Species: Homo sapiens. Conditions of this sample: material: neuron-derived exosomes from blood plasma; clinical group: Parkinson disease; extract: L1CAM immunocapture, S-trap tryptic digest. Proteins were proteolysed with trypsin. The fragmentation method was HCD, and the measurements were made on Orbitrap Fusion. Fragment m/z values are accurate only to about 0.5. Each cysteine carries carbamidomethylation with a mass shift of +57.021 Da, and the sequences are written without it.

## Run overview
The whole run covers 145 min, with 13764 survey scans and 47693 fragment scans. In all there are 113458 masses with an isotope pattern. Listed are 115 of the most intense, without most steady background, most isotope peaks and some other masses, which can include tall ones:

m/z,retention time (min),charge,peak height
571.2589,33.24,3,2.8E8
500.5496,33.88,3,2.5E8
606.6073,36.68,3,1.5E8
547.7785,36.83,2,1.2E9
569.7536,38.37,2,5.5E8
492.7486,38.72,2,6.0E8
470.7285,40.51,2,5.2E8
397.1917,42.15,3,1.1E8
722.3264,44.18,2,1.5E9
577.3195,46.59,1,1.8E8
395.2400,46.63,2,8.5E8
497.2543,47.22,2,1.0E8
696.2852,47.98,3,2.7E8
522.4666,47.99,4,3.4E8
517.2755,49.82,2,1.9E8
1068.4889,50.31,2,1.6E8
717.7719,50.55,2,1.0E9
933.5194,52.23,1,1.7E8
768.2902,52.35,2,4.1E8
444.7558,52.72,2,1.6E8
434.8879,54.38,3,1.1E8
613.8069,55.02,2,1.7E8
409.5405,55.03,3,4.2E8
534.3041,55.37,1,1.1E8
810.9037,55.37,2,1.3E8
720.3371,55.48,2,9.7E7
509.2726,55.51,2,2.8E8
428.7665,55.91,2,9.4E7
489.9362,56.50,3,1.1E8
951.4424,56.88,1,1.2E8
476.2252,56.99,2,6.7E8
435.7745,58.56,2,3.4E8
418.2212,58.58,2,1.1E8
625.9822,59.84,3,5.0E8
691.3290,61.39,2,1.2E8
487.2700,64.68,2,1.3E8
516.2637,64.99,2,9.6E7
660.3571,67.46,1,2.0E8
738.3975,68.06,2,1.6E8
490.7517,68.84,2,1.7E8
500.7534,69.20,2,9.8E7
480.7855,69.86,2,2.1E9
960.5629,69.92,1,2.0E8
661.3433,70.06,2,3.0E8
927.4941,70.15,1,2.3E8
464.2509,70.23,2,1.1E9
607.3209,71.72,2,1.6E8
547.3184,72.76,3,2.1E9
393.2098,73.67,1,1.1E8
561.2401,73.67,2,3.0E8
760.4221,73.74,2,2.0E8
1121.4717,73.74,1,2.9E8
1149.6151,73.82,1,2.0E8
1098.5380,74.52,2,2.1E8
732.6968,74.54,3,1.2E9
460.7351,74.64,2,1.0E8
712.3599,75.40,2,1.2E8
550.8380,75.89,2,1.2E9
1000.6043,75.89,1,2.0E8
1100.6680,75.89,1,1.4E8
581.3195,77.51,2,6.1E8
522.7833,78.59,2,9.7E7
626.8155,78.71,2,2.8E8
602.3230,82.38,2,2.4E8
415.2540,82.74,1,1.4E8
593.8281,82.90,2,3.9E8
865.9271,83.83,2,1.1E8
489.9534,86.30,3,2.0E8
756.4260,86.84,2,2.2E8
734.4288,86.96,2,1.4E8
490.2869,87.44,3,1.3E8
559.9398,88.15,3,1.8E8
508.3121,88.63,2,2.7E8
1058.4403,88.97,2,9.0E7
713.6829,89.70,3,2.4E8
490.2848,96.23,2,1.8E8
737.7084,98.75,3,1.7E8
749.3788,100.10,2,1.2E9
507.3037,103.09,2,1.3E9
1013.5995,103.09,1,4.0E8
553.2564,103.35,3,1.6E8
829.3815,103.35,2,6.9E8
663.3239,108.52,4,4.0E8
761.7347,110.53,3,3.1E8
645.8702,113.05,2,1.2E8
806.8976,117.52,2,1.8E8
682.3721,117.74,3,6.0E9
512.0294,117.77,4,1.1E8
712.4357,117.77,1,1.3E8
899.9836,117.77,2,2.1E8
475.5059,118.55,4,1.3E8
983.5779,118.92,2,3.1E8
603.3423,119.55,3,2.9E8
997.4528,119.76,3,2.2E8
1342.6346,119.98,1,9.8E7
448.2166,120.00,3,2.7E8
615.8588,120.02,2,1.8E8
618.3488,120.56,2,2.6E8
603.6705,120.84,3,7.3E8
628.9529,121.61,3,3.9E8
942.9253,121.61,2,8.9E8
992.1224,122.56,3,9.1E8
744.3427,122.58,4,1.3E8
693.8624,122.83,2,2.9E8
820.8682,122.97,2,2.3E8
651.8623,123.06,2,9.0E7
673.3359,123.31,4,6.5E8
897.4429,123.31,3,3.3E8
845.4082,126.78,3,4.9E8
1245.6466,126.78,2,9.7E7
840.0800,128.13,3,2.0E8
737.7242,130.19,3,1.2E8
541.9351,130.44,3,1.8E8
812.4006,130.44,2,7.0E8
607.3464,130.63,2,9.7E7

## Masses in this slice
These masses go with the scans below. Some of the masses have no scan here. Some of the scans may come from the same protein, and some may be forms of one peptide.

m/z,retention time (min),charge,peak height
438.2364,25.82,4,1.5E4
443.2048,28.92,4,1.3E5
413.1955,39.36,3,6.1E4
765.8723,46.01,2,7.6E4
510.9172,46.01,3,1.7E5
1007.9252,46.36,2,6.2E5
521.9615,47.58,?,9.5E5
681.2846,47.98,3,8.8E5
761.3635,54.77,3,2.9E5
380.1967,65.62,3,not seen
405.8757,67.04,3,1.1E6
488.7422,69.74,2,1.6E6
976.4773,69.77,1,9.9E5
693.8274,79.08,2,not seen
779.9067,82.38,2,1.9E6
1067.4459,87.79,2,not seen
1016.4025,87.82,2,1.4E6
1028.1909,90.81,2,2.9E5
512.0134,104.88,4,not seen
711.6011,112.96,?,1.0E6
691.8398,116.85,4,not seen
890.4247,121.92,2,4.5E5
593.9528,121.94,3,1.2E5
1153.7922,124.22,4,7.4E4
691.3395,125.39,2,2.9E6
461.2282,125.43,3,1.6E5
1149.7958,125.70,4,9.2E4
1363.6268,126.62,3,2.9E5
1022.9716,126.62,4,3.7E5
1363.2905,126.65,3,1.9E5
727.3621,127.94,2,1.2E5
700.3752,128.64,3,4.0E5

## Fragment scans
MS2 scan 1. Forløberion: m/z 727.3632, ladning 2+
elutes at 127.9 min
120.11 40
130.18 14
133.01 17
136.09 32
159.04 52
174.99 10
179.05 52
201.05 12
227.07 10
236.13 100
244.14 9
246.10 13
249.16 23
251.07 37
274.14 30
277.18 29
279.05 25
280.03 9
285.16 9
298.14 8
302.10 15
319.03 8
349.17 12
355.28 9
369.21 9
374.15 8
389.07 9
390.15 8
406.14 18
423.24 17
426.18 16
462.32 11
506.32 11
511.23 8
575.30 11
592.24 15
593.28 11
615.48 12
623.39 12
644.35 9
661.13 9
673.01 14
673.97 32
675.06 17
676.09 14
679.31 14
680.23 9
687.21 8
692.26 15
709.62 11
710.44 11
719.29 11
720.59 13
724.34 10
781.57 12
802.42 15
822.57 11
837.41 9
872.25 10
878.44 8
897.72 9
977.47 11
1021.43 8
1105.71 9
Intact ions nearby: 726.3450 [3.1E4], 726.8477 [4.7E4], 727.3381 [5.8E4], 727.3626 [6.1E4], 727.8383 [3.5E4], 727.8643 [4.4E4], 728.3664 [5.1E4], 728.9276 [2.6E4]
Identified fragments: 159.04 -> immonium W | 179.05 -> y1 | 236.13 -> y2 | 249.16 -> a2 | 277.18 -> b2 | 349.17 -> y3 | 406.14 -> y4 | 575.30 -> b5 | 592.24 -> y5 | 679.31 -> y6 | 1105.71 -> b10
Putative peptide: YILQGVTSWGLGC (99%)
Source protein: Plasminogen (PLG, P00747) (or a close relative)

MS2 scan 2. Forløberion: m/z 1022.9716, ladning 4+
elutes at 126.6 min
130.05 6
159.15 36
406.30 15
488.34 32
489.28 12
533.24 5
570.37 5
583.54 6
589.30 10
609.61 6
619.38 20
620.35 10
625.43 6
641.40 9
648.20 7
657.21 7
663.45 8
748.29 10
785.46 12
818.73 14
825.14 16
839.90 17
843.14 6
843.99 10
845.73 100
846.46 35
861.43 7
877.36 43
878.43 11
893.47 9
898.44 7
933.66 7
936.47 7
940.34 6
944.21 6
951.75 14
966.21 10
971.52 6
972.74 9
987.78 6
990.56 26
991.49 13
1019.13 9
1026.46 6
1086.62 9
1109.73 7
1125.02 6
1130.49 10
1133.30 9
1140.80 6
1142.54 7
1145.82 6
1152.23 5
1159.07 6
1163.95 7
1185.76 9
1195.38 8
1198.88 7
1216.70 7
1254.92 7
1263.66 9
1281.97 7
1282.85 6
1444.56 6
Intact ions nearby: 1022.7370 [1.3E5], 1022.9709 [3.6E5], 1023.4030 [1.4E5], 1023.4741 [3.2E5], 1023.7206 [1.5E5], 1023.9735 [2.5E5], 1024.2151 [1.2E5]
Identified fragments: 159.15 -> immonium W | 406.30 -> b3 | 488.34 -> y4 | 489.28 -> y4 M+1 | 619.38 -> y5 | 620.35 -> y5 M+1 | 748.29 -> y6 | 839.90 -> y21+++ | 877.36 -> y7 | 878.43 -> y7 M+1 | 990.56 -> y8 | 991.49 -> y8 M+1 | 1133.30 -> b20-H2O++ | 1185.76 -> y20-H2O++ | 1198.88 -> b21++ | 1263.66 -> y10
Putative peptide: EYLIM[Oxidation]GLDGATYDLEGHPQYLLDSNSWIEEMPSER as its M+1 isotope (90%)
Source protein: Complement C4-B (C4B, P0C0L5) (or a close relative)

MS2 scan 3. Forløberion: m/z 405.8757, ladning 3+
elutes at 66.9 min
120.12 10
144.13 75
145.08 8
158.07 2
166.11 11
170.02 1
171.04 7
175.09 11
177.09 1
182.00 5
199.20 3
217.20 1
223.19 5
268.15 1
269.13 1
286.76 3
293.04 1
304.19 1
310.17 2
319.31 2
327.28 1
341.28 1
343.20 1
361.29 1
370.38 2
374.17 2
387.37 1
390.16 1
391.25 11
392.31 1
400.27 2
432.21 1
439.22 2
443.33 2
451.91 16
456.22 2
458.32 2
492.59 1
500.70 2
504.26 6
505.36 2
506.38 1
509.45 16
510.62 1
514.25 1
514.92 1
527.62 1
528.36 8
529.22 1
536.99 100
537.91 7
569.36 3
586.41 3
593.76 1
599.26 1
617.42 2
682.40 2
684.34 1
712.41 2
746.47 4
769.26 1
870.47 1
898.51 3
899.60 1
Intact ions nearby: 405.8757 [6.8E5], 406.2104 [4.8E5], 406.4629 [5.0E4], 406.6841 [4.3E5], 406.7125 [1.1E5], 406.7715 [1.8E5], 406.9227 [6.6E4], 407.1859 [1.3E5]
Identified fragments: 158.07 -> y1-NH3 | 175.09 -> y1 | 528.36 -> b6 | 529.22 -> b6 M+1
Putative peptide: SGSAPQSPGASIR as its M+1 isotope (45%); or VRSYTAFSER (25%)
More than one peptide fits the precursor and some of the fragments.
Source protein: Neogenin (NEO1, Q92859), if the peptide is right

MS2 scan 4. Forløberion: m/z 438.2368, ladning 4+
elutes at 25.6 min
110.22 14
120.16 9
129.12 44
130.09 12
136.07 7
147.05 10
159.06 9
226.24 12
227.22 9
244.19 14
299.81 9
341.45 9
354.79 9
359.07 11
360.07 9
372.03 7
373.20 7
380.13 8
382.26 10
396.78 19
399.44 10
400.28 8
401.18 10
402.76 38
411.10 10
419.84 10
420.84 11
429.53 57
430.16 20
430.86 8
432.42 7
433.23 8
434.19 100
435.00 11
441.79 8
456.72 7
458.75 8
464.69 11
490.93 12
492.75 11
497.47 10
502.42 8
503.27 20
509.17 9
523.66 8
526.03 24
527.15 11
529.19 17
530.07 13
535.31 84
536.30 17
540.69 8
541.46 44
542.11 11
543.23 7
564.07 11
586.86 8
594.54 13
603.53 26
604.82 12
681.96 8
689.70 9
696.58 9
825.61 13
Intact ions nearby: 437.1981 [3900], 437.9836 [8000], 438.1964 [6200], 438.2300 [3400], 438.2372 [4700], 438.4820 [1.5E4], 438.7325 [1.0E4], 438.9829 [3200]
Identified fragments: 110.22 -> immonium H | 129.12 -> y1-H2O | 147.05 -> y1 | 159.06 -> immonium W | 226.24 -> y2-H2O or b2-H2O | 244.19 -> y2 or b2 | 341.45 -> b6++ | 372.03 -> y3 | 402.76 -> y9+++ | 434.19 -> b7++ | 441.79 -> y7++ | 603.53 -> y9++ | 689.70 -> b11++ | 696.58 -> y11++
Putative peptide: KDNSVHWERPQKPK as its M+1 isotope (85%); or KTTLTSHVLSHGESPR (10%)
More than one peptide fits the precursor and some of the fragments.
Source protein: Alpha-2-macroglobulin (A2M, P01023)

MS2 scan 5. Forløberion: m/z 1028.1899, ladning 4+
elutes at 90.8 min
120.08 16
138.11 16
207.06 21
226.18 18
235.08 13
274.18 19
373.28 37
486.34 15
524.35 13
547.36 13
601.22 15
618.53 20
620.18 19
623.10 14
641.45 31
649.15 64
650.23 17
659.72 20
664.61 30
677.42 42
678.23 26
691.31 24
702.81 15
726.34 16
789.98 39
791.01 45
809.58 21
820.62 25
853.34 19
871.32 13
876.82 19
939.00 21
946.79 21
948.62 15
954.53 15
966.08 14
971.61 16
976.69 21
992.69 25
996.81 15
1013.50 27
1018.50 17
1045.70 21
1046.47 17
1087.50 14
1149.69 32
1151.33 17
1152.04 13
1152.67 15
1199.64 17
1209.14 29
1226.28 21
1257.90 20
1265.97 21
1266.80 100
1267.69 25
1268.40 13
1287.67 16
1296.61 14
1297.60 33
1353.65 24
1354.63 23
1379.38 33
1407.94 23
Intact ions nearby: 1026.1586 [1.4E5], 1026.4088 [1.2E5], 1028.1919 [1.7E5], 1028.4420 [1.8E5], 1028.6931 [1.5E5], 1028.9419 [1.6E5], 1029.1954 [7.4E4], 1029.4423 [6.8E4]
Identified fragments: 120.08 -> immonium F | 207.06 -> a2 | 235.08 -> b2 | 373.28 -> y3 | 486.34 -> b5-H2O | 641.45 -> b6 | 649.15 -> y10++ | 677.42 -> y11++ | 789.98 -> y13++ | 853.34 -> y7 | 954.53 -> b9 | 1013.50 -> y8 | 1045.70 -> b18++ | 1199.64 -> y9 | 1265.97 -> b22++ | 1296.61 -> y10 | 1353.65 -> y11 | 1354.63 -> y11 M+1
Putative peptide: FSPATHPSEGLEENYCRNPDNDPQGPWCYTTDPEK as its M+1 isotope (60%); or FSPATHPSEGLEENYCRN[Deamidated]PDNDPQGPWCYTTDPEK (15%); or FSPATHPSEGLEEN[Deamidated]YCRNPDNDPQGPWCYTTDPEK (10%); or FSPATHPSEGLEENYCRNPDN[Deamidated]DPQGPWCYTTDPEK (5%)
Source protein: Plasminogen (PLG, P00747)

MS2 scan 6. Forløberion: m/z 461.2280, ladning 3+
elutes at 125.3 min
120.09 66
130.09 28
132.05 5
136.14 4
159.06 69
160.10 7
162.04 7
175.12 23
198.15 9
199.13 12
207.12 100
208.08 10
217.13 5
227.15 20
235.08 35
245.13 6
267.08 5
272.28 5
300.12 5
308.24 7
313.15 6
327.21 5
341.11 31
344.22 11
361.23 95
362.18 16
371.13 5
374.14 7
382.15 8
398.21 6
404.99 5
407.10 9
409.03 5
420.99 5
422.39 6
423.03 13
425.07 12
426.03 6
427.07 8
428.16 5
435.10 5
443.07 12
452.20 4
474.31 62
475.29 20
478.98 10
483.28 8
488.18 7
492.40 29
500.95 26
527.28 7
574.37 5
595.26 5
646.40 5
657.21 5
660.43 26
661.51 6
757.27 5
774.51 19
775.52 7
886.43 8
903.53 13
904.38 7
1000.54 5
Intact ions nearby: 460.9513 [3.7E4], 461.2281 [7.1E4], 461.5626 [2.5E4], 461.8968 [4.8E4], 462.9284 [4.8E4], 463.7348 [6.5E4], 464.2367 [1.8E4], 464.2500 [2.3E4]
Identified fragments: 120.09 -> immonium F | 159.06 -> immonium W | 175.12 -> y1 | 207.12 -> a2 | 217.13 -> b2-H2O | 235.08 -> b2 | 344.22 -> y2-NH3 | 361.23 -> y2 | 362.18 -> y2 M+1 | 382.15 -> b3 | 452.20 -> y6++ | 474.31 -> y3 | 475.29 -> y3 M+1 | 500.95 -> y7++ | 574.37 -> y8++ | 595.26 -> b9-H2O++ | 660.43 -> y4 | 661.51 -> y4 M+1 | 774.51 -> y5 | 775.52 -> y5 M+1 | 886.43 -> y6-NH3 | 903.53 -> y6 | 904.38 -> y6 M+1 | 1000.54 -> y7
Putative peptide: SFFPENWLWR (99%)
Source protein: Complement C4-B (C4B, P0C0L5) (or a close relative)

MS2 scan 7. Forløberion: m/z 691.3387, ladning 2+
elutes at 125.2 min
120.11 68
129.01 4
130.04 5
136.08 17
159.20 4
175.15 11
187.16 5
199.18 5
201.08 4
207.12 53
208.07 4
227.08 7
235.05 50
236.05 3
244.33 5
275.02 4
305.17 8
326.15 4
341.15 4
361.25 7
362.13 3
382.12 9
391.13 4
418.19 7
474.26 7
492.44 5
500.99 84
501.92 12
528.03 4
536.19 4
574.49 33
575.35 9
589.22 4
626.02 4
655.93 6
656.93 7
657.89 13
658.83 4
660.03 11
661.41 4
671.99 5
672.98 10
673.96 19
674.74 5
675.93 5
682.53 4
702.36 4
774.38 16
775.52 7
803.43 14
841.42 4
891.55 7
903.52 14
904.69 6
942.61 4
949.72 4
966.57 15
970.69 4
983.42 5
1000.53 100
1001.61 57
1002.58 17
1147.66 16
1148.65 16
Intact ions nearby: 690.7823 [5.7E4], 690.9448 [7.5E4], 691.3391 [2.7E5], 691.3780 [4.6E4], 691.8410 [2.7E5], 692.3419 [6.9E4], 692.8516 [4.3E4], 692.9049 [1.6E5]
The same neutral mass as scan 6, at another charge and at about the same time. Shared peaks include that scan's y1, y2, y3, y5, y6, y7, y7++ and y8++.
Identified fragments: 120.11 -> immonium F | 159.20 -> immonium W | 175.15 -> y1 | 207.12 -> a2 | 235.05 -> b2 | 361.25 -> y2 | 382.12 -> b3 | 474.26 -> y3 | 500.99 -> y7++ | 574.49 -> y8++ | 682.53 -> p-H2O++ | 774.38 -> y5 | 775.52 -> y5 M+1 | 903.52 -> y6 | 904.69 -> y6 M+1 | 983.42 -> y7-NH3 | 1000.53 -> y7 | 1001.61 -> y7 M+1 | 1147.66 -> y8
Putative peptide: SFFPENWLWR (99%)
Source protein: Complement C4-B (C4B, P0C0L5) (or a close relative)

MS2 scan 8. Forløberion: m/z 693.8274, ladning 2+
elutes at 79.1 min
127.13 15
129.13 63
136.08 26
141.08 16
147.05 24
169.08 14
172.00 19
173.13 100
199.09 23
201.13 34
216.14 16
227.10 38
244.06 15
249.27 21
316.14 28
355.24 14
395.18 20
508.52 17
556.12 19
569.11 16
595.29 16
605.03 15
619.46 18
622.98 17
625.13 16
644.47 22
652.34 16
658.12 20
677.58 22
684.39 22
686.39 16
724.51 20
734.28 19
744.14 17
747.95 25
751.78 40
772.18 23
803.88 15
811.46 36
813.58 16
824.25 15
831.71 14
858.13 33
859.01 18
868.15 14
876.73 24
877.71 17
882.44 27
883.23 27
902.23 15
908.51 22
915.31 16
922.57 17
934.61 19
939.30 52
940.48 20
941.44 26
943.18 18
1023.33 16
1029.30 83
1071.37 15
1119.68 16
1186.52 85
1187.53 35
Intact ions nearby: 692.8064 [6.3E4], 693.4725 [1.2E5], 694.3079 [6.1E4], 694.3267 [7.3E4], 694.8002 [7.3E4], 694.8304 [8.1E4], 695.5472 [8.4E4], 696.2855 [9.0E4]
Identified fragments: 129.13 -> y1-H2O | 147.05 -> y1 | 173.13 -> a2 | 201.13 -> b2 | 316.14 -> b3 | 395.18 -> y3 | 724.51 -> y6 | 811.46 -> y7 | 940.48 -> y8 | 1071.37 -> y9 | 1186.52 -> y10 | 1187.53 -> y10 M+1
Putative peptide: TVDMESTEVFTK (99%)
Source protein: Alpha-S2-casein (CSN1S2, P02663, Bos taurus), a common contaminant

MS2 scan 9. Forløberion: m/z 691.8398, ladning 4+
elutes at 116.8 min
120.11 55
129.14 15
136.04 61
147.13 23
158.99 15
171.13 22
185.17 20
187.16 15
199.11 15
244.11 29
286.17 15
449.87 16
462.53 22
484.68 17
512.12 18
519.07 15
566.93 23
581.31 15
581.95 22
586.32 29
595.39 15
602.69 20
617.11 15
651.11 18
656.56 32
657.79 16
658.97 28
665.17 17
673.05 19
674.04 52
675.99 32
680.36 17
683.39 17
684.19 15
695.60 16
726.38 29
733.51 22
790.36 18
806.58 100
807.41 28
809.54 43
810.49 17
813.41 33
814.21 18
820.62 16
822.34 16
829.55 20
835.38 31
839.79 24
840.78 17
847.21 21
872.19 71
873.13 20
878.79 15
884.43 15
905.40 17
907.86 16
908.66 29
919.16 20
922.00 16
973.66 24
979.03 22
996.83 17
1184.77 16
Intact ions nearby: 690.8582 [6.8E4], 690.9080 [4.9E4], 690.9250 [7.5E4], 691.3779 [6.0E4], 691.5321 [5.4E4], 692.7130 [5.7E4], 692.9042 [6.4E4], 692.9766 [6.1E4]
Identified fragments: 136.04 -> immonium Y | 187.16 -> y2-H2O | 733.51 -> b13++ | 790.36 -> b14++ | 809.54 -> y8 | 810.49 -> y8 M+1 | 822.34 -> b7-H2O
Putative peptide: QMGTKYMLVISNVNM[Oxidation]NDAGIYSLSV (25%)
Source protein: Immunoglobulin superfamily member 22 (IGSF22, Q8N9C0), if the peptide is right

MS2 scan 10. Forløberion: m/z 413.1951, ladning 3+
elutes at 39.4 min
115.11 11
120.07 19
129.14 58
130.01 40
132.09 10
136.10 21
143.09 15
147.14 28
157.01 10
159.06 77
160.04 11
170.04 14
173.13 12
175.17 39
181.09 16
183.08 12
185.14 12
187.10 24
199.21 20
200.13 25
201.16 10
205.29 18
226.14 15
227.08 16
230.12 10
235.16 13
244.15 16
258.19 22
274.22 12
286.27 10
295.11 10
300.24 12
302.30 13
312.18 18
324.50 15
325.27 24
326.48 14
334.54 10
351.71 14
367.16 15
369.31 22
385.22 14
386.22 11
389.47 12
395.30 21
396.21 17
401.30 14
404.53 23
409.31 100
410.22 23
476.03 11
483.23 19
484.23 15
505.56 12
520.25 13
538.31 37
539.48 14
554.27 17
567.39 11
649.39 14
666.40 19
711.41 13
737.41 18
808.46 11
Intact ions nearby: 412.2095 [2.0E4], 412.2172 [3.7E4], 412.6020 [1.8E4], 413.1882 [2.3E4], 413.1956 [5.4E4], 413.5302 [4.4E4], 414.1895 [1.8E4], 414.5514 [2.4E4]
Identified fragments: 159.06 -> immonium W | 175.17 -> y1 | 226.14 -> b2-H2O | 227.08 -> b2-NH3 | 244.15 -> b2 | 312.18 -> y2 | 369.31 -> y6++ | 409.31 -> y3 | 410.22 -> y3 M+1 | 483.23 -> b4-H2O | 538.31 -> y4 | 539.48 -> y4 M+1 | 554.27 -> b5-H2O | 666.40 -> y5 | 737.41 -> y6 | 808.46 -> y7
Putative peptide: QDWAAQEPHR (99%)
Source protein: Plasminogen (PLG, P00747)

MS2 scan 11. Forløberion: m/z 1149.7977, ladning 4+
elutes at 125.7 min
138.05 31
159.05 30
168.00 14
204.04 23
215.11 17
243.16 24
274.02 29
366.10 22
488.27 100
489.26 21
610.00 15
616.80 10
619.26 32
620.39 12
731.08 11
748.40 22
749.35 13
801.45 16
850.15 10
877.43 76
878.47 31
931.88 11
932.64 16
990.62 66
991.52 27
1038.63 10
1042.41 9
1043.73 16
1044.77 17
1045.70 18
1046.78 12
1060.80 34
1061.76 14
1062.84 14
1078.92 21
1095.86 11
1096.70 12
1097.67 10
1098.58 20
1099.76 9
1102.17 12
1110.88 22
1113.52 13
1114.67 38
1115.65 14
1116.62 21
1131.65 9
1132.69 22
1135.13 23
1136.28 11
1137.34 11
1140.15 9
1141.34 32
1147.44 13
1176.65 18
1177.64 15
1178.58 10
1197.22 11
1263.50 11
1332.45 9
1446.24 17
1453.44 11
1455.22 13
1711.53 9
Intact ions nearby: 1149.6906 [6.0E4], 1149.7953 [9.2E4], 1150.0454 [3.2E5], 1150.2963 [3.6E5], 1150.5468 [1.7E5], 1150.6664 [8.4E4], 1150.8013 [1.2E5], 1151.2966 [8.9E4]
Identified fragments: 159.05 -> immonium W | 215.11 -> a2 | 243.16 -> b2 | 488.27 -> y4 | 489.26 -> y4 M+1 | 619.26 -> y5 | 620.39 -> y5 M+1 | 748.40 -> y6 | 749.35 -> y6 M+1 | 877.43 -> y7 | 878.47 -> y7 M+1 | 990.62 -> y8 | 991.52 -> y8 M+1 | 1043.73 -> b9 | 1141.34 -> b31+++ | 1176.65 -> y9 | 1177.64 -> y9 M+1 | 1263.50 -> y10
Putative peptide: LEPGKEYLIMGLDGATYDLEGHPQYLLDSNSWIEEMPSER (90%)
Source protein: Complement C4-B (C4B, P0C0L5) (or a close relative)

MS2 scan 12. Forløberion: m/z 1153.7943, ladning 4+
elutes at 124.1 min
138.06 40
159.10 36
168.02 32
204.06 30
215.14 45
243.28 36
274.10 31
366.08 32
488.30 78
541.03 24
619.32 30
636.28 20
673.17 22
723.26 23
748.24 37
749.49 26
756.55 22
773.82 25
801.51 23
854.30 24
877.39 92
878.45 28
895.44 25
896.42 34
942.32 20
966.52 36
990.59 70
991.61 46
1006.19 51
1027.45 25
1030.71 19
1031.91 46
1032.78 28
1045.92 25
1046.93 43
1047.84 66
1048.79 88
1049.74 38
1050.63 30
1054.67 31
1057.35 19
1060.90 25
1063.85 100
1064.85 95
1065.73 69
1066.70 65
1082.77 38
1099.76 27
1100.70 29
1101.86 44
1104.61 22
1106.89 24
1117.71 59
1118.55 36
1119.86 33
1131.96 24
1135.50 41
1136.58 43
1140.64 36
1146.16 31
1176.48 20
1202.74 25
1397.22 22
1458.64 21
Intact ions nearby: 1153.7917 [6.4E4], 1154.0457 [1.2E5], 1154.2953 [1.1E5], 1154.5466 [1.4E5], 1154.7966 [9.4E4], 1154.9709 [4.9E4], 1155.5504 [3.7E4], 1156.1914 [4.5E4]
Compared with scan 11, the neutral mass is about 15.99 Da heavier. Recurring here: that scan's b2, y4, y5, y6, y7, y8 and y9.
Identified fragments: 159.10 -> immonium W | 215.14 -> a2 | 243.28 -> b2 | 488.30 -> y4 | 619.32 -> y5 | 636.28 -> b6-H2O | 748.24 -> y6 | 877.39 -> y7 | 878.45 -> y7 M+1 | 990.59 -> y8 | 991.61 -> y8 M+1 | 1048.79 -> b19++ | 1176.48 -> y9 | 1458.64 -> b13-NH3
Putative peptide: LEPGKEYLIM[Oxidation]GLDGATYDLEGHPQYLLDSNSWIEEMPSER (90%)
Source protein: Complement C4-B (C4B, P0C0L5) (or a close relative)

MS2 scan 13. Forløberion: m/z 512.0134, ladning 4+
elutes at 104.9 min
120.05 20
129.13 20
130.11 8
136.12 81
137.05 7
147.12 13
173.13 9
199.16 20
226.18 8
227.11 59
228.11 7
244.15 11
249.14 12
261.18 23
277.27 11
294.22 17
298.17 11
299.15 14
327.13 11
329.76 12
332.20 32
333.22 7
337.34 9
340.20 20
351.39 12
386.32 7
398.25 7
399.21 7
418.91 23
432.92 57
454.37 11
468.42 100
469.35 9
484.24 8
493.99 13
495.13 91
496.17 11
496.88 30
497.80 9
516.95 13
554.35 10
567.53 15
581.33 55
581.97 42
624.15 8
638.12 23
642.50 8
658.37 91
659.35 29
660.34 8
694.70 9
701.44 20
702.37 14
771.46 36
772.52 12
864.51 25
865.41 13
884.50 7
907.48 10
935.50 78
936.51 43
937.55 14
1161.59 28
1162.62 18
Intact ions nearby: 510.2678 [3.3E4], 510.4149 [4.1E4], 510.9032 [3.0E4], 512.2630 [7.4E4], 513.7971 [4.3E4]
Identified fragments: 120.05 -> immonium F | 129.13 -> a1 or y1-H2O | 136.12 -> immonium Y | 147.12 -> y1 | 244.15 -> y2-NH3 | 261.18 -> y2 | 294.22 -> b2 | 329.76 -> y5++ | 332.20 -> y3 | 351.39 -> b5++ | 386.32 -> y6++ | 432.92 -> b6++ | 468.42 -> b7++ | 495.13 -> y4 | 496.17 -> y4 M+1 | 516.95 -> b8++ | 554.35 -> b4 | 581.33 -> b9++ | 638.12 -> b10++ | 658.37 -> y5 | 659.35 -> y5 M+1 | 694.70 -> b11++ | 701.44 -> b5 | 771.46 -> y6 | 772.52 -> y6 M+1 | 864.51 -> b6 | 865.41 -> b6 M+1 | 884.50 -> y7 | 907.48 -> a7 | 935.50 -> b7 | 936.51 -> b7 M+1 | 1161.59 -> b9 | 1162.62 -> b9 M+1
Putative peptide: RHPYFYAPELLYYANK (99%)
Source protein: Albumin (ALB, P02769, Bos taurus), a common contaminant

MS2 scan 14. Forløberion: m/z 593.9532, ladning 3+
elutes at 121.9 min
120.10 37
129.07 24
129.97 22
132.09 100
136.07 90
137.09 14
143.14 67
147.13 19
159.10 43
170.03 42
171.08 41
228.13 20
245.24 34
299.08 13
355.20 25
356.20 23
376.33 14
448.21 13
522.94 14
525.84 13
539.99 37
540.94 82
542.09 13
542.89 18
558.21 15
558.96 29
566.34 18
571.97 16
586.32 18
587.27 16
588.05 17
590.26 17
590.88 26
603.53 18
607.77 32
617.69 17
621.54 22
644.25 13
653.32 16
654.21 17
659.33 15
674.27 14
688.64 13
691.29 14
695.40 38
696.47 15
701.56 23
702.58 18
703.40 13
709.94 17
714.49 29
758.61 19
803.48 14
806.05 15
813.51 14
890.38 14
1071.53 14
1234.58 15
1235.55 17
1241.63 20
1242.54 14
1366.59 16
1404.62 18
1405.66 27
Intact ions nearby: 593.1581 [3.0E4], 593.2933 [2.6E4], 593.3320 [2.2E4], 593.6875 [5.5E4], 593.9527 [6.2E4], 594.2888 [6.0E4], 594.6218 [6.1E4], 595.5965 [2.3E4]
Identified fragments: 120.10 -> immonium F | 132.09 -> y1 | 136.07 -> immonium Y | 143.14 -> a2 | 228.13 -> b3 | 245.24 -> y2 | 376.33 -> y3 | 539.99 -> b11++ | 588.05 -> p-H2O+++ | 621.54 -> b12++ | 691.29 -> b8 | 1071.53 -> y8-H2O | 1241.63 -> b12 | 1242.54 -> b12 M+1 | 1404.62 -> b13
Putative peptide: AVGSGATFSHYYYMIL (99%)
Source protein: Complement C4-B (C4B, P0C0L5) (or a close relative)

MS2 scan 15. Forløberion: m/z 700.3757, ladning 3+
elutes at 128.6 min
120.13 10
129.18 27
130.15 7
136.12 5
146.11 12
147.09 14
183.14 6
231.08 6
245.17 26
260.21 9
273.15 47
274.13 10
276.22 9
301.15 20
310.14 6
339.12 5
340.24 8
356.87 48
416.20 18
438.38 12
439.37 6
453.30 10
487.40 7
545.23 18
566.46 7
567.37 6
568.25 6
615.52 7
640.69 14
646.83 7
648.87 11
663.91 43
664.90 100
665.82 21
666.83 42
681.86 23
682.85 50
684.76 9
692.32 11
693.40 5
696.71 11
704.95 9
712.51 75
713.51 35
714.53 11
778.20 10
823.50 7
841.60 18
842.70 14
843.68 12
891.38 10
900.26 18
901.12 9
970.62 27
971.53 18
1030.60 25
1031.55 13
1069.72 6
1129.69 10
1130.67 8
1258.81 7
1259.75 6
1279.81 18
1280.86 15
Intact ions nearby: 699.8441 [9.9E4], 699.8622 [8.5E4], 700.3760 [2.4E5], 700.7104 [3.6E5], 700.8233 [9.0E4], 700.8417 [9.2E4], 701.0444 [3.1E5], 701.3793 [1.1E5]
Identified fragments: nothing assigned
Putative peptide: not identified

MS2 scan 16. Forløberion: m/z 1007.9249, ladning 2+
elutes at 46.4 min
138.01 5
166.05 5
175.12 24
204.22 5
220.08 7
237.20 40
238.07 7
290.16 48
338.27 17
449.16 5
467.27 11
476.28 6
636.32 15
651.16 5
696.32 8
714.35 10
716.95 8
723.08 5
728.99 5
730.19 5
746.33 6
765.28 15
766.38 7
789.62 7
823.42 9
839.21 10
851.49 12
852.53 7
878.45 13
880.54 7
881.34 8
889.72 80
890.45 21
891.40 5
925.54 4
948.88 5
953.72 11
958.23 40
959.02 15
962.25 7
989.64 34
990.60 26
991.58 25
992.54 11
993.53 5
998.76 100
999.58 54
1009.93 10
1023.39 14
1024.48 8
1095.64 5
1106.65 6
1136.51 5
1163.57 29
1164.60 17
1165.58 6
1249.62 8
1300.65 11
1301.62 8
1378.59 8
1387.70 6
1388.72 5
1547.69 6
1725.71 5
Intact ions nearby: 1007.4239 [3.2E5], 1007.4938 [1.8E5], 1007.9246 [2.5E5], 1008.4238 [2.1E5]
Identified fragments: 175.12 -> y1 | 290.16 -> y2 | 476.28 -> y4 | 636.32 -> y5 | 765.28 -> y6 | 766.38 -> y6 M+1 | 878.45 -> y7 | 881.34 -> a7 | 998.76 -> p-H2O++ | 1024.48 -> b8 | 1106.65 -> y9 | 1163.57 -> y10 | 1164.60 -> y10 M+1 | 1300.65 -> y11 | 1301.62 -> y11 M+1 | 1725.71 -> b14
Putative peptide: HKECCHGDLLECADDR (90%)
Source protein: Albumin (ALB, P02769, Bos taurus), a common contaminant

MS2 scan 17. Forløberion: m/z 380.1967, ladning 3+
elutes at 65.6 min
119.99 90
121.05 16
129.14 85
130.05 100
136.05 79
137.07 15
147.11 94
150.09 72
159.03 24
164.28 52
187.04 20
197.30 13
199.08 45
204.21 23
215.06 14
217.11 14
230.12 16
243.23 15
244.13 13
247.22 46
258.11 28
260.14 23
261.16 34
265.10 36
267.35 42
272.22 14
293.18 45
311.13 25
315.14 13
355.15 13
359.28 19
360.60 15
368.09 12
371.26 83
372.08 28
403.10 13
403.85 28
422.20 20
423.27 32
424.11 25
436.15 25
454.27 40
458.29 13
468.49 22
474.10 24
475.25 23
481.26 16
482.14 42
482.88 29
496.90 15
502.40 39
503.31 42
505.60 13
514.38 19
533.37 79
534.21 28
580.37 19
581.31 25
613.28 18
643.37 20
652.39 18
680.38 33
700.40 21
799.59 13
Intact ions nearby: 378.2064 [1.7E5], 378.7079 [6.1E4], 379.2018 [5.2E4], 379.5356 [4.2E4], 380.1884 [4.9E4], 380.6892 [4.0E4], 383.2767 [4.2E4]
Identified fragments: 129.14 -> y1-H2O | 136.05 -> immonium Y | 147.11 -> y1 | 204.21 -> y2 | 265.10 -> a2 | 293.18 -> b2 | 311.13 -> b5++ | 315.14 -> y3-NH3 | 359.28 -> y7++ | 360.60 -> b6++ | 422.20 -> b3 | 468.49 -> b8++ | 505.60 -> y9++
Putative peptide: Q[Deamidated]YEKAVSQGK (85%); or QYEKAVSQ[Deamidated]GK (10%)
Too few site-determining ions to place the modification firmly.
Source protein: Inter-alpha-trypsin inhibitor heavy chain H3 (ITIH3, Q06033)

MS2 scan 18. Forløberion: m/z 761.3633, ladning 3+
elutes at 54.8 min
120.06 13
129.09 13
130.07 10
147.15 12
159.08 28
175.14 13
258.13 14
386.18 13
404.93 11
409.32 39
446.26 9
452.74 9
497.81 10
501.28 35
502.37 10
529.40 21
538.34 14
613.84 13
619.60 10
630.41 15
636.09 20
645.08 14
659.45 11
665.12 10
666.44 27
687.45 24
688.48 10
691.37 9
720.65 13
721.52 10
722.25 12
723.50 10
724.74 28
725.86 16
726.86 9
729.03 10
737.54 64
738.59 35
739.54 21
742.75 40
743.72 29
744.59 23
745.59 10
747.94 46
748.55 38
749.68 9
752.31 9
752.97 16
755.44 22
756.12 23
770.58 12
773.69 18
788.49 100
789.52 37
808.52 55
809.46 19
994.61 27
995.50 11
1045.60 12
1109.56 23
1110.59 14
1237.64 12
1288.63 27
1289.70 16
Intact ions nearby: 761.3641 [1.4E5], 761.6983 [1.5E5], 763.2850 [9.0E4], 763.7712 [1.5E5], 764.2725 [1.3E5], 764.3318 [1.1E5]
Relative to scan 10, the neutral mass is about 1044.50 Da heavier. Shared peaks include that scan's y1, y3, y4, y5, y6 and y7. Moved by the same mass: scan 10's b2 to 1288.63 (b12 here).
Identified fragments: 159.08 -> immonium W | 175.14 -> y1 | 404.93 -> y7++ | 409.32 -> y3 | 497.81 -> y8++ | 529.40 -> b5 | 538.34 -> y4 | 619.60 -> y10++ | 630.41 -> b6 | 636.09 -> b12-H2O++ | 645.08 -> b12++ | 659.45 -> a7 | 666.44 -> y5 | 687.45 -> b7 | 688.48 -> b7 M+1 | 729.03 -> b13-H2O++ | 737.54 -> y6 | 738.59 -> y6 M+1 | 747.94 -> y12++ | 755.44 -> p-H2O+++ | 770.58 -> b8-H2O | 773.69 -> b14++ | 788.49 -> b8 | 789.52 -> b8 M+1 | 808.52 -> y7 | 809.46 -> y7 M+1 | 994.61 -> y8 | 995.50 -> y8 M+1 | 1045.60 -> b10 | 1109.56 -> y9 | 1110.59 -> y9 M+1 | 1237.64 -> y10 | 1288.63 -> b12 | 1289.70 -> b12 M+1
Putative peptide: RATTVTGTPCQDWAAQEPHR (99%)
Source protein: Plasminogen (PLG, P00747)

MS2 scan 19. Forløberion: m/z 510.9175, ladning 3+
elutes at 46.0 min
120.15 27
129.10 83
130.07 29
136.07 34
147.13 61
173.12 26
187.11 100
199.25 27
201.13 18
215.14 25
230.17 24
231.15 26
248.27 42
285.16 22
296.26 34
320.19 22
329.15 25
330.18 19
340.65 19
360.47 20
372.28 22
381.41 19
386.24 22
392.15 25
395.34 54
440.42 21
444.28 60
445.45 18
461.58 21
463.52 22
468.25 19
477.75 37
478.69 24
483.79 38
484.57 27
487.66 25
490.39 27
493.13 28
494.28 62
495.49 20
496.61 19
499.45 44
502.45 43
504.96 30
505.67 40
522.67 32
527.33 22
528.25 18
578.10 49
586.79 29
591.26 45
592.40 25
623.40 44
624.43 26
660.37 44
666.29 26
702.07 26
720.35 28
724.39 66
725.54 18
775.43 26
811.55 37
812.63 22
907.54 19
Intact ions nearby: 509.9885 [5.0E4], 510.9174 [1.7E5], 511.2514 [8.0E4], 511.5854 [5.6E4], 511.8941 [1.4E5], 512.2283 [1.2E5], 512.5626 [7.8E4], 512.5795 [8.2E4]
Against scan 8, the neutral mass is about 144.09 Da heavier. The peaks in common include scan 8's y1, y3, y6 and y7.
Identified fragments: 120.15 -> immonium F | 129.10 -> y1-H2O | 147.13 -> y1 | 230.17 -> b2 | 231.15 -> y2-NH3 | 248.27 -> y2 | 296.26 -> b5++ | 329.15 -> b3 | 395.34 -> y3 | 444.28 -> b4 | 445.45 -> b4 M+1 | 494.28 -> y4 | 504.96 -> p-H2O+++ | 591.26 -> b5 | 623.40 -> y5 | 702.07 -> y12++ | 720.35 -> b6 | 724.39 -> y6 | 725.54 -> y6 M+1 | 811.55 -> y7 | 812.63 -> y7 M+1
Putative peptide: KTVDM[Oxidation]ESTEVFTK (99%)
Source protein: Alpha-S2-casein (CSN1S2, P02663, Bos taurus), a common contaminant

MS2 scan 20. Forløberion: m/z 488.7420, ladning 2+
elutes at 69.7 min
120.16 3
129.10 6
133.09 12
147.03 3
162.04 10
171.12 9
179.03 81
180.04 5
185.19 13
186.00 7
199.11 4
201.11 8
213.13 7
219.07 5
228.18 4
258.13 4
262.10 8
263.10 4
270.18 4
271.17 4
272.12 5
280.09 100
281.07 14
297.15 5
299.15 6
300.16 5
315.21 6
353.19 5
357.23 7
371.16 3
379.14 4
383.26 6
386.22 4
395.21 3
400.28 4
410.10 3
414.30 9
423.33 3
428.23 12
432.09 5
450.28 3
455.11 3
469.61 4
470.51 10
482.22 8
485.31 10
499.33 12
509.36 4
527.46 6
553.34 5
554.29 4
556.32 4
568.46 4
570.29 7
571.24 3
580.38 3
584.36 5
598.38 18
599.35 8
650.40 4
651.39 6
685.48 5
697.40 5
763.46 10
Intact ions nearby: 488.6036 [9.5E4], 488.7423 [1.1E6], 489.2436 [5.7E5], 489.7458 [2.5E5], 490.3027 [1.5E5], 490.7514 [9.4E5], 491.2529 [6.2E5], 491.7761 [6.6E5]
Identified fragments: 120.16 -> y1 | 129.10 -> a2 | 262.10 -> y2-H2O | 272.12 -> b3 | 280.09 -> y2 | 353.19 -> b4-H2O | 371.16 -> b4 | 379.14 -> y3 | 485.31 -> b5 | 580.38 -> b6-H2O | 598.38 -> b6 | 599.35 -> b6 M+1 | 697.40 -> b7
Putative peptide: VGDVNIVCT (99%)
Source protein: Isoform 2 of Nucleolar protein 16 (NOP16, Q9Y3C1-2)

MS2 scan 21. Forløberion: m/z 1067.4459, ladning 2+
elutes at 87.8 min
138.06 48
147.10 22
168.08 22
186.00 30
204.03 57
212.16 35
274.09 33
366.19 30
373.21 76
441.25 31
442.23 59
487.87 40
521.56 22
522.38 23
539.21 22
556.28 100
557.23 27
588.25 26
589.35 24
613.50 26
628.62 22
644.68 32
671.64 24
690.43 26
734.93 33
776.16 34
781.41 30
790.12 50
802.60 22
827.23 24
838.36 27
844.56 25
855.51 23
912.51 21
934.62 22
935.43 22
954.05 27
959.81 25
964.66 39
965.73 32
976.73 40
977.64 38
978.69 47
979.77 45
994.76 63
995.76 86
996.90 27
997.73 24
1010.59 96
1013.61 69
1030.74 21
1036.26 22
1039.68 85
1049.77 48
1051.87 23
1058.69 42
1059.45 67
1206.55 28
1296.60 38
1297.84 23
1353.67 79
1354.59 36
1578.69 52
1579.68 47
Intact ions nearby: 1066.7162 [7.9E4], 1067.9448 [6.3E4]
Identified fragments: 147.10 -> y1 | 212.16 -> b2 | 373.21 -> y3 | 441.25 -> b4 | 539.21 -> b5-NH3 | 556.28 -> b5 | 557.23 -> b5 M+1 | 589.35 -> y5 | 690.43 -> y6 | 781.41 -> b7 | 790.12 -> y13++ | 838.36 -> b8 | 935.43 -> b9 | 1010.59 -> y17++ | 1013.61 -> y8 | 1058.69 -> p-H2O++ | 1296.60 -> y10 | 1353.67 -> y11 | 1354.59 -> y11 M+1 | 1578.69 -> y13 | 1579.68 -> y13 M+1
Putative peptide: NPDNDPQGPWCYTTDPEK (99%)
Source protein: Plasminogen (PLG, P00747)

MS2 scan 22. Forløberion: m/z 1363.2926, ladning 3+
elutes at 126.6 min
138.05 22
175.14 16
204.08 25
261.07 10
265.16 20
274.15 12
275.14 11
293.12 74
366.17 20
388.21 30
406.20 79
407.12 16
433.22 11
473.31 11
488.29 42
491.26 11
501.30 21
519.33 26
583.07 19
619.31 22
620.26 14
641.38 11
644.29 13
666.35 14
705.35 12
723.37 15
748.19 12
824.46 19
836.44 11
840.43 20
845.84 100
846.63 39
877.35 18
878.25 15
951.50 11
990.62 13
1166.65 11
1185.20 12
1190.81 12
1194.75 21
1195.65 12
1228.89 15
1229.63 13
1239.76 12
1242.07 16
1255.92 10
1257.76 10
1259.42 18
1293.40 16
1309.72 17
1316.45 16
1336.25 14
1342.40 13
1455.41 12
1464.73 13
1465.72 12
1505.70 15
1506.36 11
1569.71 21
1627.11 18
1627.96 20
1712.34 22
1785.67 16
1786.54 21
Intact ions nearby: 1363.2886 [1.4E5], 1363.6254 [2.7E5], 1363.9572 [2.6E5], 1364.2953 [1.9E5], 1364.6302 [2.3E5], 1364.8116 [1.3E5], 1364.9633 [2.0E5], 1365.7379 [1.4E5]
Against scan 12, this peptide measures about 524.29 Da lighter. The peaks in common include scan 12's y4, y5 and y7.
Identified fragments: 175.14 -> y1 | 265.16 -> a2 | 293.12 -> b2 | 388.21 -> b3-H2O | 406.20 -> b3 | 407.12 -> b3 M+1 | 488.29 -> y4 | 491.26 -> a4 | 501.30 -> b4-H2O | 519.33 -> b4 | 619.31 -> y5 | 666.35 -> b5 | 705.35 -> b6-H2O | 723.37 -> b6 | 836.44 -> b7 | 877.35 -> y7 | 951.50 -> b8 | 1190.81 -> y31+++ | 1194.75 -> y20++ | 1259.42 -> y21++ | 1464.73 -> y12 | 1465.72 -> y12 M+1 | 1569.71 -> y27++ | 1627.11 -> y28++ | 1785.67 -> y31++
Putative peptide: EYLIM[Oxidation]GLDGATYDLEGHPQYLLDSNSWIEEMPSER (99%)
Source protein: Complement C4-B (C4B, P0C0L5) (or a close relative)

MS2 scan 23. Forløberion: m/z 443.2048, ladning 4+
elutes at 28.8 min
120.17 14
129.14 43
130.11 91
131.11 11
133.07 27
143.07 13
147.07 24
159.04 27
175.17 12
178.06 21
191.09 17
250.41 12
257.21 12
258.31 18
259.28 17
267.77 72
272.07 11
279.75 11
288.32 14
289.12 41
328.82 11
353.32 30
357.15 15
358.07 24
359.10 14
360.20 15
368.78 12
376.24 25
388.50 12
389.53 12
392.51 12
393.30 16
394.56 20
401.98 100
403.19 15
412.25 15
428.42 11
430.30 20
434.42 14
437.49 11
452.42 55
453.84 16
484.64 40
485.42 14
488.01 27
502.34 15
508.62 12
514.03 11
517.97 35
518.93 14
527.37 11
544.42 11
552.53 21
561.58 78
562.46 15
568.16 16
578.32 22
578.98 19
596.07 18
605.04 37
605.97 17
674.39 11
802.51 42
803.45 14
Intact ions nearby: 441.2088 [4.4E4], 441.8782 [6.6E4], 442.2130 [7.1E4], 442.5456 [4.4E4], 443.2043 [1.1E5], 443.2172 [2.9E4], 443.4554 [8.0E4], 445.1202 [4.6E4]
Identified fragments: 129.14 -> y1-H2O | 133.07 -> a1 | 147.07 -> y1 | 159.04 -> immonium W | 257.21 -> y2-H2O | 272.07 -> b2-NH3 | 289.12 -> b2 | 353.32 -> y5++ | 376.24 -> b3 | 401.98 -> y6++ | 412.25 -> y3 | 434.42 -> b7++ | 452.42 -> y7++ | 484.64 -> b8++ | 517.97 -> y8++ | 561.58 -> y9++ | 605.04 -> y10++ | 802.51 -> y6 | 803.45 -> y6 M+1
Putative peptide: CQSWSSMTPHRHQK (99%)
Source protein: Plasminogen (PLG, P00747)

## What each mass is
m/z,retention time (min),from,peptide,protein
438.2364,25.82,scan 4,KDNSVHWERPQKPK as its M+1 isotope,A2M
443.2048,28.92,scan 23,CQSWSSMTPHRHQK,PLG
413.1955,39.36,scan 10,QDWAAQEPHR,PLG
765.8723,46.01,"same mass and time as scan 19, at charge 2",KTVDM[Oxidation]ESTEVFTK,"CSN1S2 of Bos taurus, a contaminant"
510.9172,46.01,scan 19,KTVDM[Oxidation]ESTEVFTK,"CSN1S2 of Bos taurus, a contaminant"
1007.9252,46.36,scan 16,HKECCHGDLLECADDR,"ALB of Bos taurus, a contaminant"
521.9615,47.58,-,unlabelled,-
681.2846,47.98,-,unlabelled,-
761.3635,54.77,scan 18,RATTVTGTPCQDWAAQEPHR,PLG
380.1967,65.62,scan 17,Q[Deamidated]YEKAVSQGK (site uncertain),ITIH3
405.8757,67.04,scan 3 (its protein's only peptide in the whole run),SGSAPQSPGASIR as its M+1 isotope (only a guess),"NEO1, if the peptide is right (rests on one peptide)"
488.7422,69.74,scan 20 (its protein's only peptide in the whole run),VGDVNIVCT,NOP16 (rests on one peptide)
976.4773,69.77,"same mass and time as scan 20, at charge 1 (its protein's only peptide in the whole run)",VGDVNIVCT,NOP16 (rests on one peptide)
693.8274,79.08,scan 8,TVDMESTEVFTK,"CSN1S2 of Bos taurus, a contaminant"
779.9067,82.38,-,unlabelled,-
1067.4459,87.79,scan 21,NPDNDPQGPWCYTTDPEK,PLG
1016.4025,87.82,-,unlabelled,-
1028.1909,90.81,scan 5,FSPATHPSEGLEENYCRNPDNDPQGPWCYTTDPEK as its M+1 isotope (modification uncertain),PLG
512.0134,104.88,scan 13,RHPYFYAPELLYYANK,"ALB of Bos taurus, a contaminant"
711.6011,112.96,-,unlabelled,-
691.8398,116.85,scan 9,QMGTKYMLVISNVNM[Oxidation]NDAGIYSLSV (only a guess),"IGSF22, if the peptide is right"
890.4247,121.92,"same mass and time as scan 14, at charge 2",AVGSGATFSHYYYMIL,C4B (or a close relative)
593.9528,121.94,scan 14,AVGSGATFSHYYYMIL,C4B (or a close relative)
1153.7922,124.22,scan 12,LEPGKEYLIM[Oxidation]GLDGATYDLEGHPQYLLDSNSWIEEMPSER,C4B (or a close relative)
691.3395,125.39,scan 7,SFFPENWLWR,C4B (or a close relative)
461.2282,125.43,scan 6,SFFPENWLWR,C4B (or a close relative)
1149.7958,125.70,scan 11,LEPGKEYLIMGLDGATYDLEGHPQYLLDSNSWIEEMPSER,C4B (or a close relative)
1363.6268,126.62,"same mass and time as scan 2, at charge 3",EYLIM[Oxidation]GLDGATYDLEGHPQYLLDSNSWIEEMPSER as its M+1 isotope,C4B (or a close relative)
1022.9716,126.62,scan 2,EYLIM[Oxidation]GLDGATYDLEGHPQYLLDSNSWIEEMPSER as its M+1 isotope,C4B (or a close relative)
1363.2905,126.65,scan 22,EYLIM[Oxidation]GLDGATYDLEGHPQYLLDSNSWIEEMPSER,C4B (or a close relative)
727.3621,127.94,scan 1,YILQGVTSWGLGC,PLG (or a close relative)
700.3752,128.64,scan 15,unlabelled,-

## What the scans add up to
- Scans 1, 5, 10, 18, 21 and 23: 6 peptides of Plasminogen (PLG, P00747). These scans cover residues 137-171, 398-411, 493-512 and 772-784 of its 810 residues. 1 of the peptides could also come from a close relative.
- Scans 2, 6, 7, 11, 12, 14 and 22: 4 peptides of Complement C4-B (C4B, P0C0L5). These scans cover residues 495-510, 776-785 and 1677-1716 of its 1744 residues. Each could also come from a close relative.
- Scans 8 and 19: 2 peptides of Alpha-S2-casein (CSN1S2, P02663, Bos taurus), a common contaminant. These scans cover residues 152-164 of its 222 residues.
- Scans 13 and 16: 2 peptides of Albumin (ALB, P02769, Bos taurus), a common contaminant. These scans cover residues 168-183 and 265-280 of its 607 residues.